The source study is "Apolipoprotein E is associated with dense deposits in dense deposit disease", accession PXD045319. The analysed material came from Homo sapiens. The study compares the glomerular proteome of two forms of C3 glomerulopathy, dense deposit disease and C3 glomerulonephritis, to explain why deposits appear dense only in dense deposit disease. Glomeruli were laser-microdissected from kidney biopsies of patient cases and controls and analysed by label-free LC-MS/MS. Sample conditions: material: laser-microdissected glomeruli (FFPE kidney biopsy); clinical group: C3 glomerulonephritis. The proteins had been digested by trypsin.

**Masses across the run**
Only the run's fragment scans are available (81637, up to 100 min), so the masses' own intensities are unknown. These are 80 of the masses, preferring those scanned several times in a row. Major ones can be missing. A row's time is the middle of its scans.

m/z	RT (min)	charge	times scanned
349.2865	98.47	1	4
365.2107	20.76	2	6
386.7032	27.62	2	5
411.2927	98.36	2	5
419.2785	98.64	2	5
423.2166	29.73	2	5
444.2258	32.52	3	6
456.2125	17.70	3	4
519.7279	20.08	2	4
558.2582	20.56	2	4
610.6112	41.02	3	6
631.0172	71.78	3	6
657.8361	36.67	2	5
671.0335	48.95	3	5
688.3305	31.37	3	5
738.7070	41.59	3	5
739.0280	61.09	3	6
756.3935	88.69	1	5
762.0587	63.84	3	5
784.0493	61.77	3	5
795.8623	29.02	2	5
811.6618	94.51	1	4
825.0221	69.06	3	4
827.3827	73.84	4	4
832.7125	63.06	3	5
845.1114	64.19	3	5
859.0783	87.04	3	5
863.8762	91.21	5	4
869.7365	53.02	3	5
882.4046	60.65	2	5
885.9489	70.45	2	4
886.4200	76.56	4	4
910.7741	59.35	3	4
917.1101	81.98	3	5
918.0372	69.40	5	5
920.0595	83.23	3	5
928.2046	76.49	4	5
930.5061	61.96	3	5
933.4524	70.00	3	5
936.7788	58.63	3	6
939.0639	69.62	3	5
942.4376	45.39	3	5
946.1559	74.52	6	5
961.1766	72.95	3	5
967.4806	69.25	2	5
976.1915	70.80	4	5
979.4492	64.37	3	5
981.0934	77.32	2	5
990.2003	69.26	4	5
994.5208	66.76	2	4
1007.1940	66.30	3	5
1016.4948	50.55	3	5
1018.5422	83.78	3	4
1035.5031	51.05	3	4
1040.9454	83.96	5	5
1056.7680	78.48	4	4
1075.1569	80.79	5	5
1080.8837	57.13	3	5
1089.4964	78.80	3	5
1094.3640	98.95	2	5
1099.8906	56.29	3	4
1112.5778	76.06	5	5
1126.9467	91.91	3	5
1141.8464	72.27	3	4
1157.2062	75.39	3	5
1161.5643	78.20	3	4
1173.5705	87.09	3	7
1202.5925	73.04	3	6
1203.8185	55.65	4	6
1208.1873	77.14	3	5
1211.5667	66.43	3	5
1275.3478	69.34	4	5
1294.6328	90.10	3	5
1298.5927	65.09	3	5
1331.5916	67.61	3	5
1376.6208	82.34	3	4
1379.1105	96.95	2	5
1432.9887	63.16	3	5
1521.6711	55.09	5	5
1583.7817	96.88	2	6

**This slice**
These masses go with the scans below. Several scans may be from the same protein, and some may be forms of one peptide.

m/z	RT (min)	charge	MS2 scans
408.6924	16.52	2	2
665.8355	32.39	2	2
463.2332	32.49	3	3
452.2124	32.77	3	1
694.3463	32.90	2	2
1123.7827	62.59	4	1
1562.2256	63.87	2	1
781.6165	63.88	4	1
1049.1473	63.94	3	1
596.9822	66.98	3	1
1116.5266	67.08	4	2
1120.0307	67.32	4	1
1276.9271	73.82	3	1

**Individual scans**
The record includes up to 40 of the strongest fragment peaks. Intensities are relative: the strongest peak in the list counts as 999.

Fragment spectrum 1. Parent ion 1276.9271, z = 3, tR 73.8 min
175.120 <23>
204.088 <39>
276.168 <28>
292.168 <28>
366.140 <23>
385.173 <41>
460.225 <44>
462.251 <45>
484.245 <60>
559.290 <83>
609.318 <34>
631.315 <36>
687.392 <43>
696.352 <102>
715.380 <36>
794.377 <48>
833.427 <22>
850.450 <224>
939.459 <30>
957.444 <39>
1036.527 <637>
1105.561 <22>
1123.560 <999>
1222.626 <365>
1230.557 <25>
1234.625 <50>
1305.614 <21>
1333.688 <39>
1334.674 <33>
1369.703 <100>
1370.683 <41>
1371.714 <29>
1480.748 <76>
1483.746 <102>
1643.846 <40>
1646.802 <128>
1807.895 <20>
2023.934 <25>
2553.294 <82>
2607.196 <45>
Call: YKPFSQVPTGEVFYYSC(cam)EYNFVSPSK(fo)SFWTR
Conf.: 90%
Source protein: Complement factor H-related protein 1 (CFHR1, Q03591) (or a close relative)
Assignments: 175.120 -> y1, 276.168 -> y2, 292.168 -> b2, 385.173 -> PTGE internal, 460.225 -> PFSQ internal, 462.251 -> y3, 484.245 -> PTGEV internal, 559.290 -> PFSQV internal, 609.318 -> y4, 631.315 -> PTGEVF internal, 696.352 -> y5, 833.427 -> b7-NH3, 850.450 -> b7, 1036.527 -> y8, 1105.561 -> b10, 1123.560 -> y9, 1222.626 -> y10, 1230.557 -> b20++, 1234.625 -> b11, 1333.688 -> b12, 1369.703 -> y11, 1480.748 -> b13, 1483.746 -> y12, 1643.846 -> b14, 1646.802 -> y13, 2607.196 -> b21

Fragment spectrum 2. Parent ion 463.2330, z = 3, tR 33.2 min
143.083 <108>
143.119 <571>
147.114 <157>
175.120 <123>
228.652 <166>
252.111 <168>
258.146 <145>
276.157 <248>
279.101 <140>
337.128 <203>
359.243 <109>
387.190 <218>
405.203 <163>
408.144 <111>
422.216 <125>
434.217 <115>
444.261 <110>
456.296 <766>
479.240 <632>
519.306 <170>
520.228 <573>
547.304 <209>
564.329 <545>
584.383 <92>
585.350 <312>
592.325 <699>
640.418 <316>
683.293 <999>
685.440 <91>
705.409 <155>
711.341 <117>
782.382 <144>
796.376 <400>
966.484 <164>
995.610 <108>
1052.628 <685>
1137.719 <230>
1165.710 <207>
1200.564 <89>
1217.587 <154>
Call: (cam)-INHGILYDEEK
Conf.: 85%
Also possible: another sequence or form 15%
Source protein: Complement factor H-related protein 1 (CFHR1, Q03591) (or a close relative)
Assignments: 143.119 -> a1, 147.114 -> y1, 252.111 -> NH internal, 258.146 -> y2-H2O, 276.157 -> y2, 279.101 -> YD internal, 387.190 -> y3-H2O, 405.203 -> y3, 408.144 -> YDE internal, 422.216 -> b3, 479.240 -> b4, 520.228 -> y4, 564.329 -> a5, 592.325 -> b5, 683.293 -> y5, 705.409 -> b6, 796.376 -> y6, 966.484 -> y8, 1200.564 -> y10-NH3, 1217.587 -> y10

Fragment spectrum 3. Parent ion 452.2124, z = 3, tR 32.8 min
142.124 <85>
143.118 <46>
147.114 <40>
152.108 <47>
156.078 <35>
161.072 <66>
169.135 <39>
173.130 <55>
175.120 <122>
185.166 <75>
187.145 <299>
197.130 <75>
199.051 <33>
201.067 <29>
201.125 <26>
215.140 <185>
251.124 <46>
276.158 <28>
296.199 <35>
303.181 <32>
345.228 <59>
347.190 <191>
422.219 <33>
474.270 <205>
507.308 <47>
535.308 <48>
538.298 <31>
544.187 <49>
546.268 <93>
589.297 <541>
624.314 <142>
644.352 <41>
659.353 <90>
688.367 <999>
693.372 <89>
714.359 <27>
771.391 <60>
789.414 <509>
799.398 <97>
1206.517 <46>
Call: INHGILYDEEK with an aluminium ion in place of three protons (+23.958 Da); the site is not settled
Conf.: 40%
Also possible: another sequence or form 60%
Source protein: Complement factor H-related protein 1 (CFHR1, Q03591) (or a close relative), if the peptide is right
Assignments: 147.114 -> y1, 276.158 -> y2, 422.219 -> b4, 507.308 -> a5, 535.308 -> b5, 544.187 -> y4

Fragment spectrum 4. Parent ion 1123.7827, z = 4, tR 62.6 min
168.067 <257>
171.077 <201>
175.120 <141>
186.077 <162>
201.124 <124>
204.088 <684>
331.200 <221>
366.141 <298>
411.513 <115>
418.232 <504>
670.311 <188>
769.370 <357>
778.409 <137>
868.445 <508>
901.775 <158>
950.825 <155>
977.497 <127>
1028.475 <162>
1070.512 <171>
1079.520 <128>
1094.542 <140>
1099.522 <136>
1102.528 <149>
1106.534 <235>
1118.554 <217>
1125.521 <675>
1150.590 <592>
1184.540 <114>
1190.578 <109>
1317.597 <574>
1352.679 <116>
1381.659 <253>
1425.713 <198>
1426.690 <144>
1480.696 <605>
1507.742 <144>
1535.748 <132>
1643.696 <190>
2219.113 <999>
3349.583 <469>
Call: no peptide assigned

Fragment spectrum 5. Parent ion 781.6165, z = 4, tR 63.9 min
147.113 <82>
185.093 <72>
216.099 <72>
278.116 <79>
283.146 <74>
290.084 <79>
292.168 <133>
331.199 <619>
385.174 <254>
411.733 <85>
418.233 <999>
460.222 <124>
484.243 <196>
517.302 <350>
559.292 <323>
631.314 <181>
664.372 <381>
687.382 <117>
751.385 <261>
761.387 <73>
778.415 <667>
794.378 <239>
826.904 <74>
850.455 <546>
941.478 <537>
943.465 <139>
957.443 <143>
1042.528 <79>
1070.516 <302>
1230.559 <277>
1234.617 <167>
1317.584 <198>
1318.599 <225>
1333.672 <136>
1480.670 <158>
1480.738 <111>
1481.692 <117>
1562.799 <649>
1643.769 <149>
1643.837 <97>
Against scan 1, the neutral mass is about 705.32 Da lighter. Recurring here: that scan's b2, b7, b11, b12, b13 and b14. Moved by the same mass: that scan's y8 to 331.199 (y3 here), y9 to 418.233 (y4 here), y10 to 517.302 (y5 here), y11 to 664.372 (y6 here), y12 to 778.415 (y7 here).
Call: YKPFSQVPTGEVFYYSC(cam)EYNFVSPSK
Conf.: 99%
Source protein: Complement factor H-related protein 1 (CFHR1, Q03591) (or a close relative)
Assignments: 147.113 -> y1, 185.093 -> SP internal, 216.099 -> SQ internal, 278.116 -> YN internal, 290.084 -> C(cam)E internal, 292.168 -> b2, 331.199 -> y3, 385.174 -> PTGE internal, 418.233 -> y4, 460.222 -> PFSQ internal, 484.243 -> PTGEV internal, 517.302 -> y5, 559.292 -> PFSQV internal, 631.314 -> PTGEVF internal, 664.372 -> y6, 751.385 -> b6, 761.387 -> y7-NH3, 778.415 -> y7, 850.455 -> b7, 941.478 -> y8, 1070.516 -> y9, 1230.559 -> y10, 1234.617 -> b11, 1317.584 -> y11, 1318.599 -> y11 13C, 1333.672 -> b12, 1480.670 -> y12, 1480.738 -> b13, 1643.837 -> b14

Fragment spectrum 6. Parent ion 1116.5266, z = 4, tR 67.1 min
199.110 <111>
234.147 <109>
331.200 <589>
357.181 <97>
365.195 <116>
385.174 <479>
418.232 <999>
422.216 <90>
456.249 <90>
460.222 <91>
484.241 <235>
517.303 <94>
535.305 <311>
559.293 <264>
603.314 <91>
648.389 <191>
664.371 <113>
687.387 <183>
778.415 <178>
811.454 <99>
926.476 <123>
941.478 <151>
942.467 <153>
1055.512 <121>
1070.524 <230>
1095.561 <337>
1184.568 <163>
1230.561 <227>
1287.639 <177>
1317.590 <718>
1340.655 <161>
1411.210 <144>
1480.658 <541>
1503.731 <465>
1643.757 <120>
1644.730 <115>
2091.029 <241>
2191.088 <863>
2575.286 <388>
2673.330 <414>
Against scan 5, this peptide measures about 1339.64 Da heavier. The peaks in common include that scan's y5, y6, y7, y8, y9, y10, y11 and y12. Moved by the same mass: scan 5's b6 to 2091.029 (b17 here), b12 to 2673.330 (b23 here).
Call: INHGILYDEEK(fo)YKPFSQVPTGEVFYYSC(cam)EYNFVSPSK
Conf.: 85%
Also possible: another sequence or form 15%
Source protein: Complement factor H-related protein 1 (CFHR1, Q03591) (or a close relative)
Assignments: 199.110 -> PT internal, 234.147 -> y2, 331.200 -> y3, 365.195 -> b3, 385.174 -> PTGE internal, 418.232 -> y4, 422.216 -> b4, 460.222 -> PFSQ internal, 484.241 -> PTGEV internal, 517.303 -> y5, 535.305 -> b5, 559.293 -> PFSQV internal, 648.389 -> b6, 664.371 -> y6, 778.415 -> y7, 811.454 -> b7, 926.476 -> b8, 941.478 -> y8, 1055.512 -> b9, 1070.524 -> y9, 1095.561 -> b18++, 1184.568 -> b10, 1230.561 -> y10, 1287.639 -> b22++, 1317.590 -> y11, 1340.655 -> b11, 1480.658 -> y12, 1503.731 -> b12, 2091.029 -> b17, 2673.330 -> b23

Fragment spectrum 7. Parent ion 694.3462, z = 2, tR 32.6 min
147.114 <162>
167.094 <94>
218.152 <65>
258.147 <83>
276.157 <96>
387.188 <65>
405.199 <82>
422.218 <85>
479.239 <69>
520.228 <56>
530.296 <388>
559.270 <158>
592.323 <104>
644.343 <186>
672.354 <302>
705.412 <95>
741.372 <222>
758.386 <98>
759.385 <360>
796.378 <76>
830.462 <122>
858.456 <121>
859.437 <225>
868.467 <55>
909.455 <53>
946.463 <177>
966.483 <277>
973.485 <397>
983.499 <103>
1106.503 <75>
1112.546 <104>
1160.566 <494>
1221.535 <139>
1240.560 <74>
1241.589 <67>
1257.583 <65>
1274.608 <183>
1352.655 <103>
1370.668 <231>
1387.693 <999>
Same neutral mass as scan 2, at another charge. A modification may sit on another residue here, which would move the fragments between the two sites. Shared peaks include scan 2's b5, b6, y1, y2, y3, y4, y6 and y8.
Call: INH(cam)GILYDEEK
Conf.: 90%
Source protein: Complement factor H-related protein 1 (CFHR1, Q03591) (or a close relative)
Assignments: 147.114 -> y1, 258.147 -> y2-H2O, 276.157 -> y2, 387.188 -> y3-H2O, 405.199 -> y3, 422.218 -> b3, 479.239 -> b4, 520.228 -> y4, 592.323 -> b5, 705.412 -> b6, 796.378 -> y6, 868.467 -> b7, 909.455 -> y7, 966.483 -> y8, 983.499 -> b8, 1112.546 -> b9, 1160.566 -> y9, 1241.589 -> b10, 1257.583 -> y10-NH3, 1274.608 -> y10, 1387.693 -> precursor

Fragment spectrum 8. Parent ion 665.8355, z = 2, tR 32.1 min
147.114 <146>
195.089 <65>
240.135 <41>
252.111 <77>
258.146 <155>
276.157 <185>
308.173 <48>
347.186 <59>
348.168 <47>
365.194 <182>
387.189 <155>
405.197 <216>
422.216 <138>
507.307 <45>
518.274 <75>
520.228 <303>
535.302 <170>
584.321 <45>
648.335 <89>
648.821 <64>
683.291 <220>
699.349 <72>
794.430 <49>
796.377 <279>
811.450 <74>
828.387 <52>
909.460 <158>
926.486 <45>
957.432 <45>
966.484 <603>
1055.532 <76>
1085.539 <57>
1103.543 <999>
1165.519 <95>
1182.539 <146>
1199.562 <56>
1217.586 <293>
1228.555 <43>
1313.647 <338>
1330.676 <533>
Relative to scan 2, the neutral mass is about 57.02 Da lighter. The peaks in common include that scan's y1, y2, y3, y4, y5, y6, y8 and y10. Moved by the same mass: scan 2's b3 to 365.194, b4 to 422.216, b5 to 535.302.
Call: INHGILYDEEK
Conf.: 99%
Source protein: Complement factor H-related protein 1 (CFHR1, Q03591) (or a close relative)
Assignments: 147.114 -> y1, 195.089 -> HG internal, 252.111 -> NH internal, 258.146 -> y2-H2O, 276.157 -> y2, 308.173 -> HGI internal, 347.186 -> b3-H2O, 348.168 -> b3-NH3, 365.194 -> b3, 387.189 -> y3-H2O, 405.197 -> y3, 422.216 -> b4, 507.307 -> a5, 518.274 -> b5-NH3, 520.228 -> y4, 535.302 -> b5, 683.291 -> y5, 794.430 -> b7-NH3, 796.377 -> y6, 811.450 -> b7, 909.460 -> y7, 926.486 -> b8, 966.484 -> y8, 1085.539 -> y9-H2O, 1103.543 -> y9, 1217.586 -> y10, 1330.676 -> precursor

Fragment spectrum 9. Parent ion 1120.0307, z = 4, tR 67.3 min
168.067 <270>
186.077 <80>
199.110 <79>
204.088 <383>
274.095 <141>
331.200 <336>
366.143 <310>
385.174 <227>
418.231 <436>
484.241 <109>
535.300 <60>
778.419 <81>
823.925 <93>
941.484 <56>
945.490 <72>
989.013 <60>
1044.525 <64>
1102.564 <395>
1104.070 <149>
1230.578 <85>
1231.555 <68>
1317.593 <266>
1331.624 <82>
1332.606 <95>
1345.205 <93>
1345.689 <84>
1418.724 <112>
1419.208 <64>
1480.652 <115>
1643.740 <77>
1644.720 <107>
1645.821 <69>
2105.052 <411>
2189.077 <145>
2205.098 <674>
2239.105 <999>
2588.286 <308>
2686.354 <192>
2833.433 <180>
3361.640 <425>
Call: INHGILYDEEK(ac)YKPFSQVPTGEVFYYSC(cam)EYNFVSPSK
Conf.: 20%
Also possible: INHGILYDEEKYK(ac)PFSQVPTGEVFYYSC(cam)EYNFVSPSK 15%; another sequence or form 65%
Source protein: Complement factor H-related protein 1 (CFHR1, Q03591) (or a close relative), if the peptide is right
Assignments for the leading candidate: 331.200 -> y3, 385.174 -> PTGE internal, 418.231 -> y4, 484.241 -> PTGEV internal, 535.300 -> b5, 778.419 -> y7, 941.484 -> y8, 945.490 -> b15++, 989.013 -> b16++, 1044.525 -> b17-NH3++, 1102.564 -> b18++, 1230.578 -> y10, 1317.593 -> y11, 1480.652 -> y12, 1643.740 -> y13, 1645.821 -> b13, 2105.052 -> b17, 2588.286 -> b22

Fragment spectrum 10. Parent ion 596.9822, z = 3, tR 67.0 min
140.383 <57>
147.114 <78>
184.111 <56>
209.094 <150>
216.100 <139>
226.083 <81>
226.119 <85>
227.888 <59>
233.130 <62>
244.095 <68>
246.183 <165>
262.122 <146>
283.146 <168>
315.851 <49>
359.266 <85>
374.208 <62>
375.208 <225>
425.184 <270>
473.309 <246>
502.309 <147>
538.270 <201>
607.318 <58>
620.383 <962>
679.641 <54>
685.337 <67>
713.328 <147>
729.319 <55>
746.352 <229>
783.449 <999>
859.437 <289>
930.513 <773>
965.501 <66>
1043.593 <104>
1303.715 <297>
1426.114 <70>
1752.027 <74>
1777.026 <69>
Call: NENKPYLFYFNIVK
Conf.: 99%
Source protein: Choline transporter-like protein 2 (SLC44A2, Q8IWA5)
Assignments: 147.114 -> y1, 216.100 -> a2, 226.083 -> b2-H2O, 244.095 -> b2, 246.183 -> y2, 262.122 -> FN internal, 283.146 -> b5-H2O++, 359.266 -> y3, 374.208 -> PYL internal, 375.208 -> FNI internal, 425.184 -> YFN internal, 473.309 -> y4, 502.309 -> KPYL internal, 538.270 -> YFNI internal, 620.383 -> y5, 729.319 -> b6-NH3, 746.352 -> b6, 783.449 -> y6, 859.437 -> b7, 930.513 -> y7, 1043.593 -> y8, 1303.715 -> y10

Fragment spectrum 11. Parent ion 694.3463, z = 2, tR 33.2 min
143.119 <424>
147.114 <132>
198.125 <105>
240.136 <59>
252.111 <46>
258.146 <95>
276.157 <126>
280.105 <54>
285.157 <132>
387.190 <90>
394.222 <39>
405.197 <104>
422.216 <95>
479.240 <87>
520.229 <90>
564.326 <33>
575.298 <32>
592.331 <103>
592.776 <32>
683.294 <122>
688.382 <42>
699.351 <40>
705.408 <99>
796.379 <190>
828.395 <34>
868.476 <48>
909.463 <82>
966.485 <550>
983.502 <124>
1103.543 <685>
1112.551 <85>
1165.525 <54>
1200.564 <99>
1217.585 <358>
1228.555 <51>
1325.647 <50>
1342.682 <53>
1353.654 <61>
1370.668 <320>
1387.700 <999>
Same precursor as scan 7. A modification may sit on another residue here, which would move the fragments between the two sites. Recurring here: that scan's b9, y1, y2, y3, y4, y6, y7 and y8.
Call: (cam)-INHGILYDEEK
Conf.: 80%
Also possible: another sequence or form 20%
Source protein: Complement factor H-related protein 1 (CFHR1, Q03591) (or a close relative), if the peptide is right
Assignments: 143.119 -> a1, 147.114 -> y1, 252.111 -> NH internal, 258.146 -> y2-H2O, 276.157 -> y2, 285.157 -> b2, 387.190 -> y3-H2O, 394.222 -> a3, 405.197 -> y3, 422.216 -> b3, 479.240 -> b4, 520.229 -> y4, 575.298 -> b5-NH3, 683.294 -> y5, 688.382 -> b6-NH3, 705.408 -> b6, 796.379 -> y6, 868.476 -> b7, 909.463 -> y7, 966.485 -> y8, 983.502 -> b8, 1103.543 -> y9, 1112.551 -> b9, 1200.564 -> y10-NH3, 1217.585 -> y10, 1387.700 -> precursor

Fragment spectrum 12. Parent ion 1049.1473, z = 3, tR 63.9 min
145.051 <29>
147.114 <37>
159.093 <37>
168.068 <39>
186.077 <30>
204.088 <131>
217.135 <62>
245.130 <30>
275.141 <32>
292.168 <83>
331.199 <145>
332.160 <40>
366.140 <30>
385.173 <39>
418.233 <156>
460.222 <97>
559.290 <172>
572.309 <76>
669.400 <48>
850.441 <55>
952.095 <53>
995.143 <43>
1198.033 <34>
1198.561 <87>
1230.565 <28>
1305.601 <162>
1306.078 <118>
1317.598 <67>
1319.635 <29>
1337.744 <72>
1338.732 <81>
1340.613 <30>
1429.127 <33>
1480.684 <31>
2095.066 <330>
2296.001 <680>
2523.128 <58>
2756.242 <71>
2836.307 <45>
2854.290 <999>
Call: YKPFSQVPTGEVFYYSC(cam)EYNFVSPSK, carrying a sodium ion in place of a proton (+21.982 Da) at an undetermined site
Conf.: 40%
Also possible: another sequence or form 60%
Source protein: Complement factor H-related protein 1 (CFHR1, Q03591) (or a close relative), if the peptide is right
Assignments: 147.114 -> y1, 217.135 -> PF-CO internal, 245.130 -> PF internal, 275.141 -> b2-NH3, 292.168 -> b2, 331.199 -> y3, 332.160 -> PFS internal, 418.233 -> y4, 460.222 -> PFSQ internal, 559.290 -> PFSQV internal, 850.441 -> b7, 1198.033 -> y20++, 1230.565 -> y10, 1305.601 -> y22++, 1306.078 -> b21-H2O++, 1317.598 -> y11, 2296.001 -> y19, 2523.128 -> y21, 2836.307 -> y24-H2O, 2854.290 -> y24

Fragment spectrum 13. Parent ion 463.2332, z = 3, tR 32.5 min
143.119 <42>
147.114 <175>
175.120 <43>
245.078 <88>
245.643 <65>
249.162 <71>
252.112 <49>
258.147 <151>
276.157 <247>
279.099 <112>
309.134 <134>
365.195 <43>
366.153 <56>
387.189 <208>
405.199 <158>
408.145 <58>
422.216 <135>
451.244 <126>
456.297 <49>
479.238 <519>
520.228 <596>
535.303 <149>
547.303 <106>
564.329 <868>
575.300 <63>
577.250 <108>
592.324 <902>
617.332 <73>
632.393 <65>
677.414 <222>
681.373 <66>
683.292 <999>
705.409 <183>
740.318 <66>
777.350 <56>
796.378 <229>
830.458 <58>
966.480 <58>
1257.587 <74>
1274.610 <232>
The same neutral mass as scan 7, at another charge and at about the same time. A modification may sit on another residue here, which would move the fragments between the two sites. The peaks in common include scan 7's b5, b6, y1, y2, y3, y4, y6 and y8.
Call: (cam)-INHGILYDEEK
Conf.: 65%
Also possible: INH(cam)GILYDEEK 10%; another sequence or form 25%
Source protein: Complement factor H-related protein 1 (CFHR1, Q03591) (or a close relative), if the peptide is right
Assignments for the leading candidate: 143.119 -> a1, 147.114 -> y1, 245.078 -> DE internal, 252.112 -> NH internal, 258.147 -> y2-H2O, 276.157 -> y2, 279.099 -> YD internal, 309.134 -> NHG internal, 387.189 -> y3-H2O, 405.199 -> y3, 408.145 -> YDE internal, 422.216 -> b3, 451.244 -> a4, 479.238 -> b4, 520.228 -> y4, 564.329 -> a5, 575.300 -> b5-NH3, 592.324 -> b5, 677.414 -> a6, 683.292 -> y5, 705.409 -> b6, 796.378 -> y6, 966.480 -> y8

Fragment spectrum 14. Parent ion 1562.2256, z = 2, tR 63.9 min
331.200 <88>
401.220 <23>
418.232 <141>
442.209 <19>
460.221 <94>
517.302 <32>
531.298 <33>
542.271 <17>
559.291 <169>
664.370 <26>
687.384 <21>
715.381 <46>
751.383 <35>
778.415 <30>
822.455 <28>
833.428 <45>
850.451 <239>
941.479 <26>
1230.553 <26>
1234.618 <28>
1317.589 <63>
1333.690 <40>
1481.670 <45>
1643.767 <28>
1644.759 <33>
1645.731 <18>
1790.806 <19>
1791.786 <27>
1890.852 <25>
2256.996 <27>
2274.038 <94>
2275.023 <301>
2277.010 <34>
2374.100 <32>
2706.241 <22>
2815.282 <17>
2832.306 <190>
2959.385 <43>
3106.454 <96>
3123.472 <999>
Same neutral mass as scan 5, in a different charge state and at about the same time. Shared peaks include scan 5's y3, y4, y5, y6, y7, y8, y10 and y11.
Call: YKPFSQVPTGEVFYYSC(cam)EYNFVSPSK
Conf.: 99%
Source protein: Complement factor H-related protein 1 (CFHR1, Q03591) (or a close relative)
Assignments: 331.200 -> y3, 418.232 -> y4, 460.221 -> PFSQ internal, 517.302 -> y5, 559.291 -> PFSQV internal, 664.370 -> y6, 751.383 -> b6, 778.415 -> y7, 822.455 -> a7, 833.428 -> b7-NH3, 850.451 -> b7, 941.479 -> y8, 1230.553 -> y10, 1234.618 -> b11, 1317.589 -> y11, 1333.690 -> b12, 2256.996 -> y19-NH3, 2274.038 -> y19, 2706.241 -> b22, 2815.282 -> y24-NH3, 2832.306 -> y24, 3123.472 -> precursor

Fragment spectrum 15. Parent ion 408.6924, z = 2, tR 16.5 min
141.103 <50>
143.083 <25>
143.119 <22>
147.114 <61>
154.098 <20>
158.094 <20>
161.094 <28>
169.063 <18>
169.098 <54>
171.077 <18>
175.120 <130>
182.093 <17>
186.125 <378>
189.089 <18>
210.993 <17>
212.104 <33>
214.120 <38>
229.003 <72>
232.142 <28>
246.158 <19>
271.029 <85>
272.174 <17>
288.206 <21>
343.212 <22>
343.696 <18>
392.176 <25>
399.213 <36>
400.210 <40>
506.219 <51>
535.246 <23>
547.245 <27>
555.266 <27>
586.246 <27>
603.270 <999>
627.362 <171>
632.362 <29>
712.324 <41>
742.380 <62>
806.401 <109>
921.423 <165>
Call: NVPNC(cam)GR
Conf.: 99%
Source protein: Fibulin-1 (FBLN1, P23142)
Assignments: 158.094 -> y1-NH3, 175.120 -> y1, 186.125 -> a2, 212.104 -> PN internal, 214.120 -> b2, 232.142 -> y2, 392.176 -> y3, 506.219 -> y4, 586.246 -> y5-NH3, 603.270 -> y5

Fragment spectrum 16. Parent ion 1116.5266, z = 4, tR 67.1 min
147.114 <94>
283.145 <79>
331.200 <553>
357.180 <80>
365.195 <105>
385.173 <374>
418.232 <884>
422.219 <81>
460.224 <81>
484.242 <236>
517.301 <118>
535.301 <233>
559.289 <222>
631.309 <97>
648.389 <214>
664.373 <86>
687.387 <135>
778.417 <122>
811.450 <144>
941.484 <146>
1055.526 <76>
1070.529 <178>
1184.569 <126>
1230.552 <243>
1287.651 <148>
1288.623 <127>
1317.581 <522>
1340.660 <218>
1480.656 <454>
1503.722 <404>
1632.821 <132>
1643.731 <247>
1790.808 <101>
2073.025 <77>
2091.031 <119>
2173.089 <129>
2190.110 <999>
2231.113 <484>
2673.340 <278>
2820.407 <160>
Same precursor as scan 6 and at about the same time. Shared peaks include scan 6's y5, y6, y7, y8, y9, y10, y11 and y12.
Call: INHGILYDEEK(fo)YKPFSQVPTGEVFYYSC(cam)EYNFVSPSK
Conf.: 85%
Also possible: another sequence or form 15%
Source protein: Complement factor H-related protein 1 (CFHR1, Q03591) (or a close relative)
Assignments: 147.114 -> y1, 331.200 -> y3, 365.195 -> b3, 385.173 -> PTGE internal, 418.232 -> y4, 422.219 -> b4, 460.224 -> PFSQ internal, 484.242 -> PTGEV internal, 517.301 -> y5, 535.301 -> b5, 559.289 -> PFSQV internal, 648.389 -> b6, 664.373 -> y6, 778.417 -> y7, 811.450 -> b7, 941.484 -> y8, 1055.526 -> b9, 1070.529 -> y9, 1184.569 -> b10, 1230.552 -> y10, 1287.651 -> b22++, 1317.581 -> y11, 1340.660 -> b11, 1480.656 -> y12, 1503.722 -> b12, 1643.731 -> y13, 1790.808 -> y14, 2073.025 -> b17-H2O, 2091.031 -> b17, 2173.089 -> b18-NH3, 2190.110 -> b18, 2673.340 -> b23, 2820.407 -> b24

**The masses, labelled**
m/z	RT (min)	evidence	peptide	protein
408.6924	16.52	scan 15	NVPNC(cam)GR	FBLN1
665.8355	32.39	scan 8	INHGILYDEEK	CFHR1 (or a close relative)
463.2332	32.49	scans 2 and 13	(cam)-INHGILYDEEK	CFHR1 (or a close relative)
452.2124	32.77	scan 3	INHGILYDEEK with an aluminium ion in place of three protons (+23.958 Da) (unlocalised) (only a guess)	CFHR1 (or a close relative), if the peptide is right
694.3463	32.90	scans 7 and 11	INH(cam)GILYDEEK	CFHR1 (or a close relative)
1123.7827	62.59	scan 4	no label	-
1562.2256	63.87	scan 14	YKPFSQVPTGEVFYYSC(cam)EYNFVSPSK	CFHR1 (or a close relative)
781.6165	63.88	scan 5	YKPFSQVPTGEVFYYSC(cam)EYNFVSPSK	CFHR1 (or a close relative)
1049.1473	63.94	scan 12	YKPFSQVPTGEVFYYSC(cam)EYNFVSPSK with a sodium ion in place of a proton (+21.982 Da); the site is not settled (only a guess)	CFHR1 (or a close relative), if the peptide is right
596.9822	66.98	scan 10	NENKPYLFYFNIVK	SLC44A2
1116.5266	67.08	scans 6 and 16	INHGILYDEEK(fo)YKPFSQVPTGEVFYYSC(cam)EYNFVSPSK	CFHR1 (or a close relative)
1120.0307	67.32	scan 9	INHGILYDEEK(ac)YKPFSQVPTGEVFYYSC(cam)EYNFVSPSK (only a guess)	CFHR1 (or a close relative), if the peptide is right
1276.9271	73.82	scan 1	YKPFSQVPTGEVFYYSC(cam)EYNFVSPSK(fo)SFWTR	CFHR1 (or a close relative)

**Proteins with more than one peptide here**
- Scans 1, 2, 5, 6, 7, 8, 14 and 16: 4 peptides of Complement factor H-related protein 1 (CFHR1, Q03591). These scans cover residues 28-69 of its 330 residues. Each could also come from a close relative. Scans 3, 9, 11, 12 and 13 may belong here too.